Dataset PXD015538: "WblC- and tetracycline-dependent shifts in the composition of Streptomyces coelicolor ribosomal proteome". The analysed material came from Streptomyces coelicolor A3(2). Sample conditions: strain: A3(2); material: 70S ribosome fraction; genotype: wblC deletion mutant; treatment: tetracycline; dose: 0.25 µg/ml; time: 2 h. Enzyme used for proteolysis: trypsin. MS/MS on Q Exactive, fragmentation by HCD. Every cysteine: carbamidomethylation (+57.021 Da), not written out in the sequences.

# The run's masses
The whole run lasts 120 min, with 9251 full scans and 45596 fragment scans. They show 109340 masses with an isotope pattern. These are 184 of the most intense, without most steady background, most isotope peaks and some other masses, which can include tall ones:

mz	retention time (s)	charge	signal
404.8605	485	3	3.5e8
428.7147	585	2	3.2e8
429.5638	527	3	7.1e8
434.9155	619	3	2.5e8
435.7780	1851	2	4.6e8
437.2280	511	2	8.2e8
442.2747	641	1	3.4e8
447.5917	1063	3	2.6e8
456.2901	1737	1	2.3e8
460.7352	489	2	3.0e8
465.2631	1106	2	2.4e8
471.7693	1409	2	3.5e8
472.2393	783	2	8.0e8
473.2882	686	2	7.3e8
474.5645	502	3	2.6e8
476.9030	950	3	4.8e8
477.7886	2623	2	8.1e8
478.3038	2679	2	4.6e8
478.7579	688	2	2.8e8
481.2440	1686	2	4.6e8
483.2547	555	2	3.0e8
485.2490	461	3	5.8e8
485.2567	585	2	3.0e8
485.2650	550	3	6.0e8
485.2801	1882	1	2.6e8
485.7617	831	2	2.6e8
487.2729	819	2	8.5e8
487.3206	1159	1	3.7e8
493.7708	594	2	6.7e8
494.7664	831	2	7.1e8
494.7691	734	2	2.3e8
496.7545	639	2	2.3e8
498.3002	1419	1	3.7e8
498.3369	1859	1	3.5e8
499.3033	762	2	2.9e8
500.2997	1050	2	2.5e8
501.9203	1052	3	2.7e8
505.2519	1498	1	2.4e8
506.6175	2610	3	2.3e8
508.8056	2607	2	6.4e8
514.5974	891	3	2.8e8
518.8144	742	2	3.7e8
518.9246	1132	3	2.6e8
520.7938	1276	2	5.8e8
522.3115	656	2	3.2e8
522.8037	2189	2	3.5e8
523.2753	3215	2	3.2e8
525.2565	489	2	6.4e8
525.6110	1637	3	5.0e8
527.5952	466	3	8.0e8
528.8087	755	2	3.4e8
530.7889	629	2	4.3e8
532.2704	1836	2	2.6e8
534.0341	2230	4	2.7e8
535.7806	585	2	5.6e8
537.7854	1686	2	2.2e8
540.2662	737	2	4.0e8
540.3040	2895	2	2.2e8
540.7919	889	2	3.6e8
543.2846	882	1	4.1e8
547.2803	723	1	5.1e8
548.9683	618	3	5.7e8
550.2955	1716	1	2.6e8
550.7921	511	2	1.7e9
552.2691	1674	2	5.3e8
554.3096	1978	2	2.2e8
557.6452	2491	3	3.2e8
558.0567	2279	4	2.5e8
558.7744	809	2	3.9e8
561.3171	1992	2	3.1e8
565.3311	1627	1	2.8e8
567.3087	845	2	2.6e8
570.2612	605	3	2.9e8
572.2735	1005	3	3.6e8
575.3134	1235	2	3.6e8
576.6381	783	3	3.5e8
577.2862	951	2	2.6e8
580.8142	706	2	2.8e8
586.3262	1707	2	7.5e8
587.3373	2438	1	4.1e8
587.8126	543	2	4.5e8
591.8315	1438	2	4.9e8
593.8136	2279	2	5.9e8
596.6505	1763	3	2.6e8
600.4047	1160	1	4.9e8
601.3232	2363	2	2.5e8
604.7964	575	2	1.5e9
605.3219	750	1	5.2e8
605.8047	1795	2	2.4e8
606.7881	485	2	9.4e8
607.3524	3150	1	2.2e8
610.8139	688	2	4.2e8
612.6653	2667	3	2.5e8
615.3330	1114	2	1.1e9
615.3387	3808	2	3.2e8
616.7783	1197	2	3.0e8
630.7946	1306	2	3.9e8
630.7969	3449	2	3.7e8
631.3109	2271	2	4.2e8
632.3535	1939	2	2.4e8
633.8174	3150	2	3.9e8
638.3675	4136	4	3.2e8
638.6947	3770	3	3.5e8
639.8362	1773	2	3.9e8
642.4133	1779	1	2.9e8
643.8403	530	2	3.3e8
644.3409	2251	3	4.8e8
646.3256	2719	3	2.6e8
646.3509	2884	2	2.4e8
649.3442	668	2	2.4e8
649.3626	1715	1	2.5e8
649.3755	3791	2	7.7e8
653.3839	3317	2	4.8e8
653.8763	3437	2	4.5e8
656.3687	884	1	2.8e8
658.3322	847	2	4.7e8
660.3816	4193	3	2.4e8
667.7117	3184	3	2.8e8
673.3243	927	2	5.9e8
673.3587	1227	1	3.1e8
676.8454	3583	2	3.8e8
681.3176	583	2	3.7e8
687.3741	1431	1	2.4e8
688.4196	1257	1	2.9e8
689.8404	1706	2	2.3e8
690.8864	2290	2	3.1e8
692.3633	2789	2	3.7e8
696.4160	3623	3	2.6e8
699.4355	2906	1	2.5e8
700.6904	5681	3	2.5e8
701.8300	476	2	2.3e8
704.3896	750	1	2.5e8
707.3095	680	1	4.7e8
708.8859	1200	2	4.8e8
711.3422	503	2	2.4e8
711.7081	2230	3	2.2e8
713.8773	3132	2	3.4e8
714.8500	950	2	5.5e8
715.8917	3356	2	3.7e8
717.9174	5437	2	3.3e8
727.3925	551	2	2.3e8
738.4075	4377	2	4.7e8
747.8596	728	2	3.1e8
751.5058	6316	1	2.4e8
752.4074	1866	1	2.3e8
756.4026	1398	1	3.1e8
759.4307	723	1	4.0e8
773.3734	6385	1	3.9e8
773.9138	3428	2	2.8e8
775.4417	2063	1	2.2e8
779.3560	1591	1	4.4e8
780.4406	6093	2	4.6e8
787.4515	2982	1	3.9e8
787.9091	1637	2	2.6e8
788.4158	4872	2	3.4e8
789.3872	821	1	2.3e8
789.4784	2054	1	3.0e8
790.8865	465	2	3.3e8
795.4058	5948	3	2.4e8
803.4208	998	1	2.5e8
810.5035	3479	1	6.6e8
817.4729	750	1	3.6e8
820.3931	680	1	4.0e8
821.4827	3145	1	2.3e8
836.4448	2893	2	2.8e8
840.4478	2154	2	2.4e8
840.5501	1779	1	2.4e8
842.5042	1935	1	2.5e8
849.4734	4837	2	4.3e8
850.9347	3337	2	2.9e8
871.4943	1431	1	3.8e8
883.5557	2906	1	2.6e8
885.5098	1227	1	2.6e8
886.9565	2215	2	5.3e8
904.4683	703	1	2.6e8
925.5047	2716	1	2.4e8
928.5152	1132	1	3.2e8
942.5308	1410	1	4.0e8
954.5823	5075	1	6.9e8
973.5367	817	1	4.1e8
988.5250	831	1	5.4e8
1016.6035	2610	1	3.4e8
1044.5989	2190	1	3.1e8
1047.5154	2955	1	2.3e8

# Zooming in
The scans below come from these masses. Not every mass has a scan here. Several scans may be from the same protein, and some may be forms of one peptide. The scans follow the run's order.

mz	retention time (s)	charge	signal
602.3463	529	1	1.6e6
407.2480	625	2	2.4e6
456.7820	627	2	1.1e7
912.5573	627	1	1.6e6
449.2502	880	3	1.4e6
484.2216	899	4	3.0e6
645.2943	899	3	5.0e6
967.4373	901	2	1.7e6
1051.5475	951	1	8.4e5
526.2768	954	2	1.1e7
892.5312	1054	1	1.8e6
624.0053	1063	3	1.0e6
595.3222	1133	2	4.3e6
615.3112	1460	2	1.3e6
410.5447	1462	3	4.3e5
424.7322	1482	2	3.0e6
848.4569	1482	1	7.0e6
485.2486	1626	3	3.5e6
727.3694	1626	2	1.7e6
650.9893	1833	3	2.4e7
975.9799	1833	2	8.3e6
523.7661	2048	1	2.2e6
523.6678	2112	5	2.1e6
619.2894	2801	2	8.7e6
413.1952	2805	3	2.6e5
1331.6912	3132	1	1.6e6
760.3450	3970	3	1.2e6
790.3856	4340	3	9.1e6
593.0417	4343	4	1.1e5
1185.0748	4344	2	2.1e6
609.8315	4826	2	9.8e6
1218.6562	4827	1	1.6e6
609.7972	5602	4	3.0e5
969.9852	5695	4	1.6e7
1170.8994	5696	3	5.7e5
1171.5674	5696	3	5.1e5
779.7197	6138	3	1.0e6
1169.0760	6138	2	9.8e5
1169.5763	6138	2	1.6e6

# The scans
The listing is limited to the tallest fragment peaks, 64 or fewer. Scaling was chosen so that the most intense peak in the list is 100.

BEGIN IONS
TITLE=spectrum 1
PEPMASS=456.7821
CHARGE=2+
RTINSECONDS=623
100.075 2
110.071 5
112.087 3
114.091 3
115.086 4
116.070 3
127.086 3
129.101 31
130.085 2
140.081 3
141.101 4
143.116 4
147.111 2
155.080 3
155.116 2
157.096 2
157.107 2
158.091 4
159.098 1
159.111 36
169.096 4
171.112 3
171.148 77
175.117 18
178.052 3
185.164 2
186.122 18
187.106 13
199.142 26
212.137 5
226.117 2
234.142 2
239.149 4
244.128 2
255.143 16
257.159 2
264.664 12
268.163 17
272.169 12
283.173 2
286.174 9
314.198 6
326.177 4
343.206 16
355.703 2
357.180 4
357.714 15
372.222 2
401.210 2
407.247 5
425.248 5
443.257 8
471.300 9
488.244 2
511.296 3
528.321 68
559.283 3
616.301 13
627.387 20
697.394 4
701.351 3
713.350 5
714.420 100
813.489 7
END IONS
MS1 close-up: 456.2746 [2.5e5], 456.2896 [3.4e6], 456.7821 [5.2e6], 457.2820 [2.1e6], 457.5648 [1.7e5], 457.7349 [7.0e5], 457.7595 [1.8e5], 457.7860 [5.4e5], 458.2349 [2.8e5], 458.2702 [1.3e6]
Fragment annotation:
714.420  y7
171.148  a2
528.321  y5
159.111  internal-VS-28
129.101  internal-VG-28
199.142  b2
627.387  y6
186.122  internal-GK
175.117  y1
268.163  b3-18
343.206  y3
255.143  y2-17
357.714  y7^2
187.106  internal-VS
272.169  y2
264.664  y5^2
471.300  y4
286.174  b3
813.489  y8
314.198  y6^2
407.247  y8^2
169.096  internal-AP
697.394  y7-17
158.091  y1-17
141.101  internal-AP-28
326.177  y3-17
112.087  immonium R-17
511.296  y5-17
226.117  internal-SVG-18
372.222  internal-SVGK
257.159  internal-GKA
157.107  y1-18
244.128  internal-SVG
157.096  internal-VG
Rank 1: VVSVGKAPR
Estimated confidence: secure, 99%

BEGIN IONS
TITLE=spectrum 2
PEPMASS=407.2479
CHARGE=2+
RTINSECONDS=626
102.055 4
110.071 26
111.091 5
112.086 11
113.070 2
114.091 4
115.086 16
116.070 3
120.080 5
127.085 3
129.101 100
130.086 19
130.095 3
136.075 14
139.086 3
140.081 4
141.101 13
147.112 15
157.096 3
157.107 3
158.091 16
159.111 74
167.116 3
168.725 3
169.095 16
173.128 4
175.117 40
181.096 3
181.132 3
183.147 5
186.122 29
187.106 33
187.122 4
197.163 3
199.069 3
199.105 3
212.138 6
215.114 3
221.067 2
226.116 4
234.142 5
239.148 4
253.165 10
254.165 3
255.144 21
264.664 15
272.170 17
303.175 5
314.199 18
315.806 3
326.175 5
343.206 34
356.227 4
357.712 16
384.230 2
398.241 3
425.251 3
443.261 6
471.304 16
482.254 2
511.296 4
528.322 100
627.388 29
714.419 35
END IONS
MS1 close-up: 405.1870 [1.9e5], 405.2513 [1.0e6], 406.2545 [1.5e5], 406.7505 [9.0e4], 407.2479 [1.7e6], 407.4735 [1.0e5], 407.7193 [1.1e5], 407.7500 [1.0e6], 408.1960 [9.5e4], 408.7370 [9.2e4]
Against scan 1, this peptide measures about 99.07 Da lighter. The peaks in common include scan 1's y3, y4, y5, y5^2, y6, y6^2, y7 and y7^2. Shifted by that mass: that scan's b3 to 187.106 (b2 here).
Fragment annotation:
528.322  y5
129.101  internal-VG-28
159.111  a2
175.117  y1
714.419  y7
343.206  y3
187.106  b2
186.122  internal-GK
627.388  y6
255.144  y2-17
314.199  y6^2
272.170  y2
471.304  y4
169.095  b2-18
158.091  y1-17
357.712  y7^2
264.664  y5^2
112.086  immonium R-17
511.296  y5-17
356.227  internal-VGKA
157.096  internal-VG
398.241  prec-18^2
157.107  y1-18
Rank 1: VSVGKAPR
Estimated confidence: secure, 99%

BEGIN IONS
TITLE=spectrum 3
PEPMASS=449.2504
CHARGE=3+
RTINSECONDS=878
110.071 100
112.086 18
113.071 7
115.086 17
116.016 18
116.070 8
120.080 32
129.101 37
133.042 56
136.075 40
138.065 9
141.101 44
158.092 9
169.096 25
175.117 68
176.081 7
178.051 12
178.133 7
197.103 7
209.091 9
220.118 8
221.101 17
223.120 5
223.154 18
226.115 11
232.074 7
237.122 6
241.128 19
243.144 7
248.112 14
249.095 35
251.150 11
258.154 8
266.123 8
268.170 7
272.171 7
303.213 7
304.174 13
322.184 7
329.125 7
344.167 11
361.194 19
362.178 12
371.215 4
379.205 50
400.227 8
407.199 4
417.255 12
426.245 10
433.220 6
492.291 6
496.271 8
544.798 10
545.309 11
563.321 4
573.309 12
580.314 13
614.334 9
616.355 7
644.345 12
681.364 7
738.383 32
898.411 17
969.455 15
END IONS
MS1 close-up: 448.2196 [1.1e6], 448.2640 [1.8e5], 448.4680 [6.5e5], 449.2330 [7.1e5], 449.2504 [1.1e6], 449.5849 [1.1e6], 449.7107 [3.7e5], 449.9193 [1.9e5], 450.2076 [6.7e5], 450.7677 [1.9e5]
Fragment annotation:
175.117  y1
120.080  immonium F
241.128  b2-17
112.086  immonium R-17
644.345  b6
573.309  b5
544.798  y11^2
426.245  b4
158.092  y1-17
614.334  y6-17
258.154  b2
496.271  y10^2
616.355  a6
371.215  y3-17
Rank 1: TRPAFAAGSVGRR
Estimated confidence: secure, 99%
Likely also present: LQHIACPACGTYNKR, charge 4, m/z 447.97; its peaks: y2 303.213, b3 379.205, y3 417.255, b4 492.291, b5 563.321, y4 580.314, y5 681.364, y6 738.383, y7 898.411, y8 969.455

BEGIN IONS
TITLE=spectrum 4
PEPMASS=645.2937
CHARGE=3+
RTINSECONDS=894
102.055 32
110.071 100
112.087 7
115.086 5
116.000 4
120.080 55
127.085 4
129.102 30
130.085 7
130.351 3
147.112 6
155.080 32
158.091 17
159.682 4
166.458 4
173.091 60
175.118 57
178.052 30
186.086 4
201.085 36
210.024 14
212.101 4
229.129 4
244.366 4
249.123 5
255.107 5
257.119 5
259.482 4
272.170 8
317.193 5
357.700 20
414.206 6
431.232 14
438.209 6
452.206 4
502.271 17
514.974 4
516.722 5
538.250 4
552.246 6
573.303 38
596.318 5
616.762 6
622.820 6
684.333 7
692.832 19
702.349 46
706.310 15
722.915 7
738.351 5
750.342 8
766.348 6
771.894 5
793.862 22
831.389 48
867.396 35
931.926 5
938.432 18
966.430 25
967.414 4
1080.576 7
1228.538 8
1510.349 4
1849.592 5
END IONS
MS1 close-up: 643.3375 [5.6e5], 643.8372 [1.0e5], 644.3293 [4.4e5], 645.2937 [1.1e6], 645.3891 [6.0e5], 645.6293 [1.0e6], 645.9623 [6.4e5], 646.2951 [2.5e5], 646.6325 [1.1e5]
Fragment annotation:
110.071  immonium H
173.091  a2
175.118  y1
120.080  immonium F
831.389  y8
702.349  y7
573.303  y6
201.085  b2
867.396  y15^2
102.055  immonium E
966.430  b8
793.862  y14^2
692.832  y12^2
938.432  a8
158.091  y1-17
502.271  y5
706.310  b6
431.232  y4
750.342  y13^2
684.333  y7-18
112.087  immonium R-17
552.246  b9^2
414.206  y4-17
616.762  b10^2
931.926  y16^2
317.193  y3
186.086  internal-AN
229.129  y2-17
Rank 1: AEFSDRPYHEEAANAAR
Estimated confidence: secure, 99%

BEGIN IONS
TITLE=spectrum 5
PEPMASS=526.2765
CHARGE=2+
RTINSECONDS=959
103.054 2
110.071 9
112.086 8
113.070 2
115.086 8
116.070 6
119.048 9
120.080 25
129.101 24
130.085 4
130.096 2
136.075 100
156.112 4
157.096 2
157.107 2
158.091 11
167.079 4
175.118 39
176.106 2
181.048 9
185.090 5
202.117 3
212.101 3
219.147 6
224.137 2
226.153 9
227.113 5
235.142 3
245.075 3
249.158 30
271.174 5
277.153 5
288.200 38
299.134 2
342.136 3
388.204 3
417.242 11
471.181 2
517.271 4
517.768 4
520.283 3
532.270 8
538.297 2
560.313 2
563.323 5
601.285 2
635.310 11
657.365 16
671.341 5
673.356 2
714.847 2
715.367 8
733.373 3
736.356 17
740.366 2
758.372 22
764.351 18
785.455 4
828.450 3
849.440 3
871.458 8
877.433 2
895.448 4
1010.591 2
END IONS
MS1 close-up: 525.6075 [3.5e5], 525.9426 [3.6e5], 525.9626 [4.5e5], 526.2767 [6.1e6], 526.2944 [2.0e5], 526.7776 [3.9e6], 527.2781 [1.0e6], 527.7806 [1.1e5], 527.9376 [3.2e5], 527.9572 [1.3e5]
Fragment annotation:
136.075  immonium Y
175.118  y1
288.200  y2
249.158  a2
758.372  y6-17
764.351  b6
736.356  a6
158.091  y1-17
417.242  y3
635.310  b5
112.086  immonium R-17
532.270  y4
871.458  y7-17
271.174  y2-17
277.153  b2
671.341  y5-17
517.768  prec-17^2
517.271  prec-18^2
388.204  y6^2
849.440  a7
520.283  b4
245.075  internal-DE
877.433  b7
157.107  y1-18
Rank 1: YLSRDELR
Estimated confidence: secure, 99%

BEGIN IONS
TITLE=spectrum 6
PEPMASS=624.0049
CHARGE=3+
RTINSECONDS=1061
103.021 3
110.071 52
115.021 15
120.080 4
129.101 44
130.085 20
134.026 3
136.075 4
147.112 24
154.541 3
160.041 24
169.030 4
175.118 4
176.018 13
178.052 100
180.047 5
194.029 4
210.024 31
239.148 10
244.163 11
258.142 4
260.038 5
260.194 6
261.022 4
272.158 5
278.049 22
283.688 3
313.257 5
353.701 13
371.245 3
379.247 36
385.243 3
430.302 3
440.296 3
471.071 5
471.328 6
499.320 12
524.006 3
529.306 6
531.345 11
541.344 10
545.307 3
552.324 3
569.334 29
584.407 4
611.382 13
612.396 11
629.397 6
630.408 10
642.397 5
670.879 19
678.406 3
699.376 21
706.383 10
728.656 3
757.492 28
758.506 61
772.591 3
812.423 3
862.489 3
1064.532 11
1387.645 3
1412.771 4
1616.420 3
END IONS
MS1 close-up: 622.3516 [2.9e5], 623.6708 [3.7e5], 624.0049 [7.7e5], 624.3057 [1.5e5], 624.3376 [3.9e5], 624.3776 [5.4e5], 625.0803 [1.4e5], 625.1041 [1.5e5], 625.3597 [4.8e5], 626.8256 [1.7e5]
Fragment annotation:
110.071  immonium H
129.101  y1-18
569.334  b5
147.112  y1
130.085  y1-17
353.701  b6^2
1064.532  b10
706.383  b6
239.148  b2-17
541.344  a5
120.080  b2-17^2
440.296  b4
552.324  b5-17
812.423  b14^2
862.489  y7
Rank 1: RVIAEHVDSGFRQQVK at M+1
Estimated confidence: probable, 90%

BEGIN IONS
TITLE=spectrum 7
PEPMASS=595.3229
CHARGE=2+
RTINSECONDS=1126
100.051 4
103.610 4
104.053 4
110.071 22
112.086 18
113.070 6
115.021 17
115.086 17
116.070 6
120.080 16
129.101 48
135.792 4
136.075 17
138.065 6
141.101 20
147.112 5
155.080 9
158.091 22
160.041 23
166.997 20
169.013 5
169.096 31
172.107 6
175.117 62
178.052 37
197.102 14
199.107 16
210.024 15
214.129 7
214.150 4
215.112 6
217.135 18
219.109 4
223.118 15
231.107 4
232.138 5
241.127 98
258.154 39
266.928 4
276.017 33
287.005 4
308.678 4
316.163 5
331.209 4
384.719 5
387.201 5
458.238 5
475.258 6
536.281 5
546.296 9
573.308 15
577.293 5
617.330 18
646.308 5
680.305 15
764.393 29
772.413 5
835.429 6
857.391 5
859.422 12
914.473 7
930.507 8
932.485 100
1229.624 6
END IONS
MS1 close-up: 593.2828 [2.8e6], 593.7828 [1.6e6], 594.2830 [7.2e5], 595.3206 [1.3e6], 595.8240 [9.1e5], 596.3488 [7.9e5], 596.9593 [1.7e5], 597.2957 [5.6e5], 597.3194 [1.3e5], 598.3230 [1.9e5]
Relative to scan 3, this peptide measures about 156.10 Da lighter. Shared peaks include scan 3's b2, b5 and y1.
Fragment annotation:
932.485  y10
241.127  b2-17
175.117  y1
258.154  b2
169.096  internal-PA
764.393  y8
158.091  y1-17
141.101  internal-PA-28
617.330  y7
112.086  immonium R-17
120.080  immonium F
573.308  b5
546.296  y6
214.129  y2-18
914.473  y10-18
475.258  y5
835.429  y9
215.112  y2-17
232.138  y2
458.238  internal-PAFAA
387.201  internal-PAFA
316.163  internal-PAF
536.281  y11-17^2
219.109  internal-AF
331.209  y3
Rank 1: TRPAFAAGSVGR
Estimated confidence: secure, 99%

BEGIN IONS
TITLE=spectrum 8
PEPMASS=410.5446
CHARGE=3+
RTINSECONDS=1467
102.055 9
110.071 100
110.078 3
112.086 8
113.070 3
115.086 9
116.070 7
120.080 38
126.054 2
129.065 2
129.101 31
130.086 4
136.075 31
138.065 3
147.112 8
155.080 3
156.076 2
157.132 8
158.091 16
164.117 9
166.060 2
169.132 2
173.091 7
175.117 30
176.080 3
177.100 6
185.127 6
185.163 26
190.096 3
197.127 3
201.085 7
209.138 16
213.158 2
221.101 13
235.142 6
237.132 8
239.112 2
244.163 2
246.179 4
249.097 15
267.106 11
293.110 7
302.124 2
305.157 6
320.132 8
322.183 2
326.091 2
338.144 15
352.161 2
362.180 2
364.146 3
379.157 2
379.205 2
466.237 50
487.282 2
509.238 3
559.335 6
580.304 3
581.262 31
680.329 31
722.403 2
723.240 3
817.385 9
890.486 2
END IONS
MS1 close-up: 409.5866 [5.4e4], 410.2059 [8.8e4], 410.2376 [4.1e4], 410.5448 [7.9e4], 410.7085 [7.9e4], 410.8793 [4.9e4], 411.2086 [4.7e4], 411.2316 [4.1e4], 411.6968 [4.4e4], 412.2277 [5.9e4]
Fragment annotation:
110.071  immonium H
466.237  y4
120.080  immonium F
680.329  y6
581.262  y5
175.117  y1
185.163  a2
158.091  y1-17
209.138  internal-HV-28
338.144  internal-AEH
249.097  internal-EH-18
267.106  internal-EH
817.385  y7
102.055  immonium E
237.132  internal-HV
320.132  internal-AEH-18
112.086  immonium R-17
157.132  internal-IA-28
173.091  internal-AE-28
201.085  internal-AE
185.127  internal-IA
305.157  y2-17
509.238  y9^2
239.112  internal-EH-28
362.180  y3-17
379.205  y3
352.161  internal-HVD
322.183  y2
213.158  b2
Rank 1: VIAEHVDSGFR
Estimated confidence: secure, 99%

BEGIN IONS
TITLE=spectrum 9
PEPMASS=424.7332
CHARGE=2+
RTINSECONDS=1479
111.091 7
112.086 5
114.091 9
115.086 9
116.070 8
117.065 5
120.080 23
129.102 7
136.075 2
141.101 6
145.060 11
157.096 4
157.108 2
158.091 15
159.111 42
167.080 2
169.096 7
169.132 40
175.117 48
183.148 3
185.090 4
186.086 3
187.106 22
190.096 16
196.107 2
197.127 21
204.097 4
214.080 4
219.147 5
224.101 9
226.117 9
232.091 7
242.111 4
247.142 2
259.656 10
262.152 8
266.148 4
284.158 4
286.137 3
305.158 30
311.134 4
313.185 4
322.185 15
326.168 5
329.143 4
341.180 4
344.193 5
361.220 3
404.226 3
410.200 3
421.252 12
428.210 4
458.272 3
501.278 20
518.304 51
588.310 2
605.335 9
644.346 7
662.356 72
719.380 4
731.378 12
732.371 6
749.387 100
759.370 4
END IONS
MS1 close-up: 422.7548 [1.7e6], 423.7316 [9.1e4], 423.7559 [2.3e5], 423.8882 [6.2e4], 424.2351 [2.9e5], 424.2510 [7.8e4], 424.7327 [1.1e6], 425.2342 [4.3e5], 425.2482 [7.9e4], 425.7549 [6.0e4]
Fragment annotation:
749.387  y7
662.356  y6
518.304  y4
175.117  y1
159.111  a2
169.132  internal-PV-28
305.158  y2-17
120.080  immonium F
187.106  b2
197.127  internal-PV
501.278  y4-17
158.091  y1-17
322.185  y2
421.252  y3
731.378  y7-18
145.060  internal-SG
259.656  y4^2
226.117  b3-18
224.101  internal-GSP-18
605.335  y5
232.091  internal-SGS
169.096  b2-18
644.346  y6-18
112.086  immonium R-17
344.193  internal-PVF
219.147  internal-VF-28
117.065  internal-SG-28
341.180  internal-GSPV
214.080  internal-SGS-18
185.090  internal-SP
329.143  internal-SGSP
428.210  b5
157.096  internal-SP-28
284.158  internal-SPV
242.111  internal-GSP
266.148  internal-SPV-18
404.226  y3-17
410.200  b5-18
157.108  y1-18
167.080  internal-SP-18
247.142  internal-VF
588.310  y5-17
Rank 1: VSGSPVFR
Estimated confidence: secure, 99%

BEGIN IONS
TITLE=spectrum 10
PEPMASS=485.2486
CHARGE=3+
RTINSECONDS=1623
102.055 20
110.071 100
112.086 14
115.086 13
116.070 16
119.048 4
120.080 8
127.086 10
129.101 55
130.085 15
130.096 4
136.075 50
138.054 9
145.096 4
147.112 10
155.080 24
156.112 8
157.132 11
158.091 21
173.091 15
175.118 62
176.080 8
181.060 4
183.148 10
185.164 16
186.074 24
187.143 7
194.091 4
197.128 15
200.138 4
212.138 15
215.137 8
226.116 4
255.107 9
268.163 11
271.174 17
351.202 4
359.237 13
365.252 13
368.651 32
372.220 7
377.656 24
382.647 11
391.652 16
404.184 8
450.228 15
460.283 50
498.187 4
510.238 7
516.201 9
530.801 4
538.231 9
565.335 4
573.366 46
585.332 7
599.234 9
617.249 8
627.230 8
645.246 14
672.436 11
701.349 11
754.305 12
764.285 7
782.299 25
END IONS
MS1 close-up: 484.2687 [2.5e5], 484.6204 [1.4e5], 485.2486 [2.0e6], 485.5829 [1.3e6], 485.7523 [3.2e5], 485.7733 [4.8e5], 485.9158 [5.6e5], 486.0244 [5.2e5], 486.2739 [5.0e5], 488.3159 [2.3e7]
Fragment annotation:
110.071  immonium H
175.118  y1
460.283  y4
573.366  y5
782.299  b6
155.080  internal-TA-18
158.091  y1-17
102.055  a1
271.174  y2-17
391.652  b6^2
173.091  internal-TA
197.128  internal-IT-18
112.086  immonium R-17
645.246  b5
359.237  y3
754.305  a6
382.647  b6-18^2
672.436  y6
516.201  b4
538.231  internal-DREH
215.137  internal-IT
627.230  b5-18
617.249  a5
764.285  b6-18
187.143  internal-IT-28
145.096  internal-TA-28
498.187  b4-18
Rank 1: EDDREHVITALR
Estimated confidence: secure, 99%

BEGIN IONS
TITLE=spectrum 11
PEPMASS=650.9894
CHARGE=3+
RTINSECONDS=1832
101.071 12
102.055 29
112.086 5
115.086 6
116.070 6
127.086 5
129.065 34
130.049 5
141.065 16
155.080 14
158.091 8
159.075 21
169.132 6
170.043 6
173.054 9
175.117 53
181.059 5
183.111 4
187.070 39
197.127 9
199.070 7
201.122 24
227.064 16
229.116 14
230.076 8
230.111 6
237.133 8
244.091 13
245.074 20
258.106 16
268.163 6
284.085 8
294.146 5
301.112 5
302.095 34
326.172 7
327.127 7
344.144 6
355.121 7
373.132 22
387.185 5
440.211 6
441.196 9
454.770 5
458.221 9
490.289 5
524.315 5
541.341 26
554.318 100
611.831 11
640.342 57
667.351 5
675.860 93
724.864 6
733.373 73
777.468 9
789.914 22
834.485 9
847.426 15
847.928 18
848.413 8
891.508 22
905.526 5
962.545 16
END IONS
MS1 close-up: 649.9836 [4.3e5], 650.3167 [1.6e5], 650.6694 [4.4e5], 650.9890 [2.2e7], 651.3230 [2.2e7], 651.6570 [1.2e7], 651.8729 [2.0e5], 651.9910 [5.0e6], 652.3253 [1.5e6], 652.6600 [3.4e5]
Fragment annotation:
554.318  y12^2
675.860  y15^2
733.373  y16^2
640.342  y14^2
175.117  y1
187.070  internal-GE
129.065  b2
302.095  internal-GED
102.055  immonium E
541.341  y5
201.122  internal-DL-28
891.508  y9-17
373.132  b4
789.914  y17^2
159.075  internal-GE-28
245.074  internal-ED
847.928  y18^2 13C
258.106  b3
227.064  internal-ED-18
962.545  y10-17
847.426  y18^2
155.080  internal-GP
229.116  internal-DL
244.091  internal-DAG
101.071  a2
611.831  y13^2
834.485  y8-17
777.468  y7-17
173.054  internal-GD
230.076  internal-GDG
284.085  internal-GED-18
158.091  y1-17
355.121  b4-18
344.144  internal-DLD
724.864  y16-17^2
268.163  internal-PGL
230.111  a3
112.086  immonium R-17
524.315  y5-17
301.112  internal-AGDG
127.086  internal-GP-28
454.770  y9^2
490.289  y10^2
667.351  y15-17^2
Rank 1: AGEDLDAGDGAAGGPRPGLVR
Estimated confidence: secure, 99%

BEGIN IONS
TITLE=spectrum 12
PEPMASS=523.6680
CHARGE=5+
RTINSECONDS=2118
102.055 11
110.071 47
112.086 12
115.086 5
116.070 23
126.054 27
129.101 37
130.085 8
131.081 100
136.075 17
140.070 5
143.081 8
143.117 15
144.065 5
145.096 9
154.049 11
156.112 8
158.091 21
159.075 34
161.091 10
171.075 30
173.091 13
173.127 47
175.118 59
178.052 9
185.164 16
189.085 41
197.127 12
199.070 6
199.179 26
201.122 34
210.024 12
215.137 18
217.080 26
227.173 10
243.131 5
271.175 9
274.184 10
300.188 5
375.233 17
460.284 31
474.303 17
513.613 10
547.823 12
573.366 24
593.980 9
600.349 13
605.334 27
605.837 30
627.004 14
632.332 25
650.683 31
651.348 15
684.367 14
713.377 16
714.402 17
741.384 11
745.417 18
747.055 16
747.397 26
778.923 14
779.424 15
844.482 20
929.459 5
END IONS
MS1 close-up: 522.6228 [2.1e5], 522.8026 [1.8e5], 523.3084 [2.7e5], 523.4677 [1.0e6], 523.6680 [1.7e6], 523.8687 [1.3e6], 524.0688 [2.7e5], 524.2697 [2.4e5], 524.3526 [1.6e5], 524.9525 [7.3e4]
Fragment annotation:
131.081  a2
175.118  y1
110.071  immonium H
159.075  b2
460.284  y4
650.683  y17^3
605.837  y10^2 13C
605.334  y10^2
747.397  y20^3 13C
573.366  y5
158.091  y1-17
713.377  y19^3
747.055  y20^3
684.367  y18^3
627.004  y16^3
547.823  y9^2
112.086  immonium R-17
102.055  immonium E
271.175  y2-17
593.980  y15^3
Rank 1: SASETSTAVAVREDDREHVITALR at M+1
Estimated confidence: secure, 99%

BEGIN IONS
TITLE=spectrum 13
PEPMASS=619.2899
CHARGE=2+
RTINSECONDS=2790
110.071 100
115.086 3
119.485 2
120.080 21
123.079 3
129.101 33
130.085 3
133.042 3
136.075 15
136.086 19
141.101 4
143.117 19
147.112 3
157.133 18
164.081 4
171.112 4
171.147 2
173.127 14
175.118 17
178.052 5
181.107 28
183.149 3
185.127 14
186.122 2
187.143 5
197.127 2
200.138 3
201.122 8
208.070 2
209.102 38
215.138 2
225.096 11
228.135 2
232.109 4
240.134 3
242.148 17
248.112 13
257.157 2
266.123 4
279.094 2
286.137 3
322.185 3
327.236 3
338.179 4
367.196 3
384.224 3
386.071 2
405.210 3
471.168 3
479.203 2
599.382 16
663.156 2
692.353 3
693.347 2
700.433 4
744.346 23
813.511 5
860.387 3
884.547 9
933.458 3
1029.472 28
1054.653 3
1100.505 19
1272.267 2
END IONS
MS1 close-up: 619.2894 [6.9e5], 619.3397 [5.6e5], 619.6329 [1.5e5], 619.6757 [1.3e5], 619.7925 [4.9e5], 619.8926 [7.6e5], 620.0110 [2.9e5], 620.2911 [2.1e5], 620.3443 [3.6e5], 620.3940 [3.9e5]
Fragment annotation:
110.071  immonium H
209.102  b2
181.107  a2
1029.472  y8
744.346  y5
120.080  immonium F
143.117  internal-GI-28
1100.505  y9
175.118  y1
242.148  internal-AGI
136.075  immonium Y
248.112  b3-18
266.123  b3
171.112  internal-GI
286.137  internal-GID
133.042  immonium C(cam)
471.168  internal-YFC
279.094  internal-DY
257.157  y2-17
Rank 1: HAGIDYFCVR
Estimated confidence: secure, 98%

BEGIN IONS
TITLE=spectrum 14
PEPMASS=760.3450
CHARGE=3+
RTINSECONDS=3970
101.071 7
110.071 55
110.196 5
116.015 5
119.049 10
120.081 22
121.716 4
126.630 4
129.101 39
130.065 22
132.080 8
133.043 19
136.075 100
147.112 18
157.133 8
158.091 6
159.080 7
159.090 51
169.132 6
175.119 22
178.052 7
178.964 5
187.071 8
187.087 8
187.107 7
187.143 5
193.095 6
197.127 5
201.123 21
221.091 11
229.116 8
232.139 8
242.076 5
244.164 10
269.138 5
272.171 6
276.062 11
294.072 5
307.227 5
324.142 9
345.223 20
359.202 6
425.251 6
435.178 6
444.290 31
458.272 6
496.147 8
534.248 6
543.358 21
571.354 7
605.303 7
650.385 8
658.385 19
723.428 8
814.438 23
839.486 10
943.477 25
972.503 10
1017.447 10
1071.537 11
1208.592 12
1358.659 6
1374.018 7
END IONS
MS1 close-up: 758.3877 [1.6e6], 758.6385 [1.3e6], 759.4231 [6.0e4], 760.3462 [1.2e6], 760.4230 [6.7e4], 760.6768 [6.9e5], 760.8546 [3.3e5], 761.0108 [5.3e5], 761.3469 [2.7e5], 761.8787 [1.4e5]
Fragment annotation:
136.075  immonium Y
110.071  immonium H
159.090  immonium W
943.477  y9
814.438  y8
120.081  immonium F
175.119  y1
201.123  internal-DI-28
133.043  immonium C(cam)
1208.592  y11
1071.537  y10
221.091  b2
276.062  internal-CD
324.142  internal-WH
229.116  internal-DI
187.071  internal-EG
496.147  b4
571.354  y5
101.071  immonium Q
187.107  internal-VS
272.171  y2
359.202  y3
458.272  y4
158.091  y1-17
193.095  a2
Rank 1: YGCDIEFWHQEGGELVSPR
Estimated confidence: probable, 90%

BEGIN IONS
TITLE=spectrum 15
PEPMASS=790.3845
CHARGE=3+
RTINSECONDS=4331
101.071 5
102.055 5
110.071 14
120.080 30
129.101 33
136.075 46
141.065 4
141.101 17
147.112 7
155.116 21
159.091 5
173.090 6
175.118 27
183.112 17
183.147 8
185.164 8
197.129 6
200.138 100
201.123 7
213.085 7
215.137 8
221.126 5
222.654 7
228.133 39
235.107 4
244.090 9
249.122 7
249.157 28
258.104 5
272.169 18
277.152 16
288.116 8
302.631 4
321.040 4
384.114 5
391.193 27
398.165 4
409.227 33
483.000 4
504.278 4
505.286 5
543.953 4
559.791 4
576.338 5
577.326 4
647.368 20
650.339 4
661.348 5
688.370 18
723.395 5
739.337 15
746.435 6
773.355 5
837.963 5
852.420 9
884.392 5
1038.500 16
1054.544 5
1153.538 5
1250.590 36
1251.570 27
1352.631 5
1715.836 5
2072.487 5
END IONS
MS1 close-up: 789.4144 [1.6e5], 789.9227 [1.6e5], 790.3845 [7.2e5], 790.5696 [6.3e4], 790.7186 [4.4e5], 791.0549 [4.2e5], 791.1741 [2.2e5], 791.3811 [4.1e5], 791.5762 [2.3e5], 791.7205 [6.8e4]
Fragment annotation:
200.138  a2
136.075  immonium Y
228.133  b2
1250.590  y10
409.227  y3
249.157  internal-IY-28
175.118  y1
391.193  b3
272.169  y2
183.112  internal-VT-18
1038.500  y8
277.152  internal-IY
739.337  y6
110.071  immonium H
244.090  internal-DQ
852.420  y7
288.116  internal-TAD
201.123  internal-VT
213.085  internal-PD
173.090  internal-TA
159.091  immonium W
1153.538  y9
101.071  immonium Q
504.278  b4
Rank 1: NIYLVTADQTPDWLNTDHPR
Estimated confidence: secure, 99%

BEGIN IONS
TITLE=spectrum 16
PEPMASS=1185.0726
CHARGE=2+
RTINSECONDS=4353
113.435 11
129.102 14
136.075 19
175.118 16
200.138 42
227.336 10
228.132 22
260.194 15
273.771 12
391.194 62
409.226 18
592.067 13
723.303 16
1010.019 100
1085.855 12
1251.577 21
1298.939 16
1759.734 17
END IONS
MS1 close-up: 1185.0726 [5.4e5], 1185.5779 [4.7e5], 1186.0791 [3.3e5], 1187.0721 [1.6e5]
Same neutral mass as scan 15, in a different charge state and at about the same time. Shared peaks include that scan's b2, b3, y1 and y3.
Fragment annotation:
391.194  b3
200.138  a2
228.132  b2
136.075  immonium Y
409.226  y3
175.118  y1
Rank 1: NIYLVTADQTPDWLNTDHPR
Estimated confidence: uncertain, 60%
Alternatives: other (uncertain, 40%)

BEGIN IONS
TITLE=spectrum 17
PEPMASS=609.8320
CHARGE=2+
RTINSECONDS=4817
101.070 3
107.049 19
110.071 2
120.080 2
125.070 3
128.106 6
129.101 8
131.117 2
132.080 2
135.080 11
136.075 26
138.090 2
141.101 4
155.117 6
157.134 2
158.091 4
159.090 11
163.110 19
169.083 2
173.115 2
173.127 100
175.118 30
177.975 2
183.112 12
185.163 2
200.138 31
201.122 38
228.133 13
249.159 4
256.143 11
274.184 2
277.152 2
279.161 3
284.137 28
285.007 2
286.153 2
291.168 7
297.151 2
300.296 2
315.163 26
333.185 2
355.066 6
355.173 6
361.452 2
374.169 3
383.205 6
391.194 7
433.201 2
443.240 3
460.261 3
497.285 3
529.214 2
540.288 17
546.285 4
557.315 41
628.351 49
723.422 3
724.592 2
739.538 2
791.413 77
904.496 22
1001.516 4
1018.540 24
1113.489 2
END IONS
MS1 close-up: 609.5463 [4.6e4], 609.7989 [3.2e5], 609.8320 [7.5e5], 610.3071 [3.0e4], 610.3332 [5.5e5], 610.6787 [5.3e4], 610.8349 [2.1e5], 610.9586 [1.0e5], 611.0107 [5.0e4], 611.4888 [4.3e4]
Fragment annotation:
173.127  a2
791.413  y6
628.351  y5
557.315  y4
201.122  b2
200.138  internal-LN-28
175.118  y1
284.137  internal-PW
136.075  immonium Y
315.163  b3
1018.540  y8
904.496  y7
540.288  y4-17
228.133  internal-LN
183.112  b2-18
159.090  immonium W
256.143  internal-PW-28
391.194  internal-NLY
383.205  internal-PWV
355.173  internal-APW
249.159  internal-LY-28
1001.516  y8-17
158.091  y1-17
443.240  y3-17
460.261  y3
274.184  y2
297.151  b3-18
277.152  internal-LY
286.153  internal-WV
Rank 1: SLNLYAPWVR
Estimated confidence: secure, 99%

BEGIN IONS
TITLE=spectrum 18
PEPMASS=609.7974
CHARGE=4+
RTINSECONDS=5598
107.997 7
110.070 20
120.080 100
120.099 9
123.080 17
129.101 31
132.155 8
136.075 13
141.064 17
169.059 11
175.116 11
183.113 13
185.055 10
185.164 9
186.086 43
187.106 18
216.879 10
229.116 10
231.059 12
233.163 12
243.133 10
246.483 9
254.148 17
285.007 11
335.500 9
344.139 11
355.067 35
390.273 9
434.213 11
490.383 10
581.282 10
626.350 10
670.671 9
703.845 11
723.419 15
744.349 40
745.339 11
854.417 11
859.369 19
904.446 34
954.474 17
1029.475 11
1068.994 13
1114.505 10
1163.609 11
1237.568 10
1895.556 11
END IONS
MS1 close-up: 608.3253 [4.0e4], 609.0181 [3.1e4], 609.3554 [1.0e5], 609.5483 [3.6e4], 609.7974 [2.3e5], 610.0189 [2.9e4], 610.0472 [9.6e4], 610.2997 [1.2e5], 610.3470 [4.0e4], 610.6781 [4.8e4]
Fragment annotation:
120.080  immonium F
186.086  b2
744.349  y5
904.446  y15^2
110.070  immonium H
859.369  y6
1068.994  y18^2
136.075  immonium Y
231.059  internal-DD
1029.475  y8
175.116  y1
169.059  b2-17
703.845  b13^2
434.213  y3
1237.568  y10
229.116  internal-LD
581.282  y4
Rank 1: ANLDDVTEALRHAGIDYFCVR at M+1
Estimated confidence: secure, 99%

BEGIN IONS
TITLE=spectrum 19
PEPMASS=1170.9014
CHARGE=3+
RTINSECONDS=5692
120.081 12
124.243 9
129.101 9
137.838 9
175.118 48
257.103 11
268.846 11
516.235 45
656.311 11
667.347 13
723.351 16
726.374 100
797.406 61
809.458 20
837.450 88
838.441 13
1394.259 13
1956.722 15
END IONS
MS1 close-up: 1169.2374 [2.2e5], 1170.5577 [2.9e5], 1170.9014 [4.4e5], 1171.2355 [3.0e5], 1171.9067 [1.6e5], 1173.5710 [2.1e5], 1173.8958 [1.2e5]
Fragment annotation:
726.374  y6
837.450  b8
797.406  y7
175.118  y1
516.235  y4
809.458  a8
667.347  b6
120.081  immonium F
Rank 1: RNPVAEAVPVEEEATEADESLFTDLAPLPEDR at M+1
Estimated confidence: uncertain, 60%
Alternatives: other (uncertain, 40%)

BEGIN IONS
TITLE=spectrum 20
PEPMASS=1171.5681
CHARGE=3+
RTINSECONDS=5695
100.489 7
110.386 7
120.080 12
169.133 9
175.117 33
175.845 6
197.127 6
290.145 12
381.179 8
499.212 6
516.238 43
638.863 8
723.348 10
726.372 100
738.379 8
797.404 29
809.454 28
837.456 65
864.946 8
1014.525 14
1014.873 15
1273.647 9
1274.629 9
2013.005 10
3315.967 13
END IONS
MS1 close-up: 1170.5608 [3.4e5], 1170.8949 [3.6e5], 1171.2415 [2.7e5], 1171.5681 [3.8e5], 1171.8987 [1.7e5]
Fragment annotation:
726.372  y6
837.456  b8
516.238  y4
175.117  y1
797.404  y7
809.454  a8
120.080  immonium F
290.145  y2
1273.647  y11
1274.629  b12-17
169.133  internal-PV-28
738.379  b7
197.127  internal-PV
499.212  y4-17
Rank 1: RNPVAEAVPVEEEATEADESLFTDLAPLPEDR at M+3
Estimated confidence: probable, 90%

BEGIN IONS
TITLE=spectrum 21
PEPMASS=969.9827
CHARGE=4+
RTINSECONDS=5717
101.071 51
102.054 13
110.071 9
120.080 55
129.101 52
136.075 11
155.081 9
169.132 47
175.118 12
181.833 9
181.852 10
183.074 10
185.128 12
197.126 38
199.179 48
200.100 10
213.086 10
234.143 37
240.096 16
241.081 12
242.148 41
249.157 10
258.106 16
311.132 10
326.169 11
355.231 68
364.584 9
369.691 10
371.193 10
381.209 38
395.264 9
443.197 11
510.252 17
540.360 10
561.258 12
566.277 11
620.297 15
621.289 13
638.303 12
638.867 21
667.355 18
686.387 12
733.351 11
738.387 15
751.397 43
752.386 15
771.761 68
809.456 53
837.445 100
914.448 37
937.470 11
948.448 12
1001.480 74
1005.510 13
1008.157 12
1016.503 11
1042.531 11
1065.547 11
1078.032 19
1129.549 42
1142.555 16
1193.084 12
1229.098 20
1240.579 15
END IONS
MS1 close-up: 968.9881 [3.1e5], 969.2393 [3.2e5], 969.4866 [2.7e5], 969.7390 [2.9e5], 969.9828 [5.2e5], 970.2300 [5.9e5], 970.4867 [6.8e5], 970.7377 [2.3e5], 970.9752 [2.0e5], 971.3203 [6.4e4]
Fragment annotation:
837.445  b8
120.080  immonium F
809.456  a8
234.143  b4^2
638.867  y11^2
1078.032  y19^2
667.355  b6
1142.555  y20^2
738.387  b7
1240.579  y34^3
102.054  immonium E
1193.084  y21^2
948.448  y25^3
175.118  y1
326.169  internal-PVE
1042.531  y18^2
369.691  b7^2
395.264  internal-LAPL
Rank 1: RNPVAEAVPVEEEATEADESLFTDLAPLPEDRIPR at M+1
Estimated confidence: probable, 90%

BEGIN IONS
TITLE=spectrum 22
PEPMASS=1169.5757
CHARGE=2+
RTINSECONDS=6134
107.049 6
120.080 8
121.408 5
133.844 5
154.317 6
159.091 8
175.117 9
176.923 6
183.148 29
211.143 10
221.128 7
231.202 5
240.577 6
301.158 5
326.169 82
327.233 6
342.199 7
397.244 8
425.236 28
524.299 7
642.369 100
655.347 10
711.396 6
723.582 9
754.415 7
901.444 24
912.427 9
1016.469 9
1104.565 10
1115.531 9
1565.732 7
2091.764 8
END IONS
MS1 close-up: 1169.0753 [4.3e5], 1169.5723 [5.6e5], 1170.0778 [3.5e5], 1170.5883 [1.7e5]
Fragment annotation:
642.369  y5
326.169  internal-PID
183.148  internal-PI-28
425.236  internal-PIDV
901.444  y8
655.347  b6-18
211.143  internal-PI
1016.469  y9
175.117  y1
1115.531  y10
120.080  immonium F
159.091  immonium W
221.128  a2
754.415  b7-18
524.299  internal-PIDVV
1565.732  y13
Rank 1: TFPIDVVYTWVDGSDPAWIR at M+1
Estimated confidence: probable, 90%

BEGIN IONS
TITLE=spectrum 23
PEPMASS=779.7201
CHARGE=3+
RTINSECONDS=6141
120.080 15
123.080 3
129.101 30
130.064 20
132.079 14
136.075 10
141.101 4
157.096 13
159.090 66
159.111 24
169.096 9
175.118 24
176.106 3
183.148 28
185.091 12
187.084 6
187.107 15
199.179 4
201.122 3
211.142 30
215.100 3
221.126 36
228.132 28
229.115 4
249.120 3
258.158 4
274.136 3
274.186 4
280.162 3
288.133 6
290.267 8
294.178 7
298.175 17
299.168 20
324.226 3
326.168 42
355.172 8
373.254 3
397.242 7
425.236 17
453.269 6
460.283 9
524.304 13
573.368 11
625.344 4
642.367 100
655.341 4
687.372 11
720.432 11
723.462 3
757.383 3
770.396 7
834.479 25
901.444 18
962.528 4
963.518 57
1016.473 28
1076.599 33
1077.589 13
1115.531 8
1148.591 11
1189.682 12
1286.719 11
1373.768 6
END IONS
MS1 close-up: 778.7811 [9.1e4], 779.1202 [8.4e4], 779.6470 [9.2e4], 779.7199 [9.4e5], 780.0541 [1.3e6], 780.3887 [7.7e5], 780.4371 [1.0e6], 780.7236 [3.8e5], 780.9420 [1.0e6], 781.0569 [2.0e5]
Fragment annotation:
642.367  y5
159.090  immonium W
326.168  internal-PID
221.126  a2
1016.473  y9
175.118  y1
901.444  y8
425.236  internal-PIDV
120.080  immonium F
524.304  internal-PIDVV
136.075  immonium Y
1115.531  y10
355.172  internal-PAW
655.341  b6-18
625.344  y5-17
757.383  y6
249.120  b2
Rank 1: TFPIDVVYTWVDGSDPAWIR
Estimated confidence: probable, 90%
Likely also present: SVSPLIENFLSVVR, charge 2, m/z 780.44; its peaks: b2 187.107, b3 274.136, y2 274.186, y3 373.254, y4 460.283, y5 573.368, y6 720.432, y7 834.479, y8 963.518, y9 1076.599, y10 1189.682, y12 1373.768

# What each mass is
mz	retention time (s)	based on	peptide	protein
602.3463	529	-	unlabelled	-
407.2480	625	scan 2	VSVGKAPR	SCO2594
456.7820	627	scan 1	VVSVGKAPR	SCO2594
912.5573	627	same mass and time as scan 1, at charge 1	VVSVGKAPR	SCO2594
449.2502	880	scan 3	TRPAFAAGSVGRR	SCO2594
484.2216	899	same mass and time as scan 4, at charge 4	AEFSDRPYHEEAANAAR	SCO2594
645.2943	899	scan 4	AEFSDRPYHEEAANAAR	SCO2594
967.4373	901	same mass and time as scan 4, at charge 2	AEFSDRPYHEEAANAAR	SCO2594
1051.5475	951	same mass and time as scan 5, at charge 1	YLSRDELR	SCO2594 (or a close relative)
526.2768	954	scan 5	YLSRDELR	SCO2594 (or a close relative)
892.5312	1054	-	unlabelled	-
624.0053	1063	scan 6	RVIAEHVDSGFRQQVK at M+1	SCO2594
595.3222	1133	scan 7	TRPAFAAGSVGR	SCO2594
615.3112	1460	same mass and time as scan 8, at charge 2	VIAEHVDSGFR	SCO2594
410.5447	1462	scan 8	VIAEHVDSGFR	SCO2594
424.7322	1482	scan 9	VSGSPVFR	SCO2594
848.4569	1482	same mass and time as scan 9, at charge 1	VSGSPVFR	SCO2594
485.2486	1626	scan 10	EDDREHVITALR	SCO2594
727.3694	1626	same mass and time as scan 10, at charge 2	EDDREHVITALR	SCO2594
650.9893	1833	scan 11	AGEDLDAGDGAAGGPRPGLVR	SCO2594
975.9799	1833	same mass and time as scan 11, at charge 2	AGEDLDAGDGAAGGPRPGLVR	SCO2594
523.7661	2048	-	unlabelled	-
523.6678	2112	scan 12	SASETSTAVAVREDDREHVITALR at M+1	SCO2594
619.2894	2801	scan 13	HAGIDYFCVR	SCO2594
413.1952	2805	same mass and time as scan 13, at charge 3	HAGIDYFCVR	SCO2594
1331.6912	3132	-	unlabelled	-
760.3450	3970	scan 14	YGCDIEFWHQEGGELVSPR	SCO2594
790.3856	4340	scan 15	NIYLVTADQTPDWLNTDHPR	SCO2594
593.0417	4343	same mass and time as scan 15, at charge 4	NIYLVTADQTPDWLNTDHPR	SCO2594
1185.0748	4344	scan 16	NIYLVTADQTPDWLNTDHPR (uncertain)	SCO2594, if the peptide is right
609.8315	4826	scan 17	SLNLYAPWVR	SCO2594
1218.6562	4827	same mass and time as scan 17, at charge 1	SLNLYAPWVR	SCO2594
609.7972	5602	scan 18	ANLDDVTEALRHAGIDYFCVR at M+1	SCO2594
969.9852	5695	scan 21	RNPVAEAVPVEEEATEADESLFTDLAPLPEDRIPR at M+1	SCO2594
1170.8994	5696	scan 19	RNPVAEAVPVEEEATEADESLFTDLAPLPEDR at M+1 (uncertain)	SCO2594, if the peptide is right
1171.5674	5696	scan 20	RNPVAEAVPVEEEATEADESLFTDLAPLPEDR at M+3	SCO2594
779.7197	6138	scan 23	TFPIDVVYTWVDGSDPAWIR	SCO2594
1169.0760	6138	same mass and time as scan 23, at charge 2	TFPIDVVYTWVDGSDPAWIR	SCO2594
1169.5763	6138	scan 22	TFPIDVVYTWVDGSDPAWIR at M+1	SCO2594

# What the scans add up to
- Scans 1, 2, 3, 4, 5, 6, 7, 8, 9, 10, 11, 12, 13, 14, 15, 17, 18, 20, 21, 22 and 23: 20 peptides of Exopolysaccharide phosphotransferase SCO2594 (SCO2594, Q9L1I2). These scans cover residues 23-38, 71-79, 95-139, 174-181, 199-306, 309-333 and 338-367 of its 602 residues. 1 of the peptides could also come from a close relative. Scans 16 and 19 may belong here too.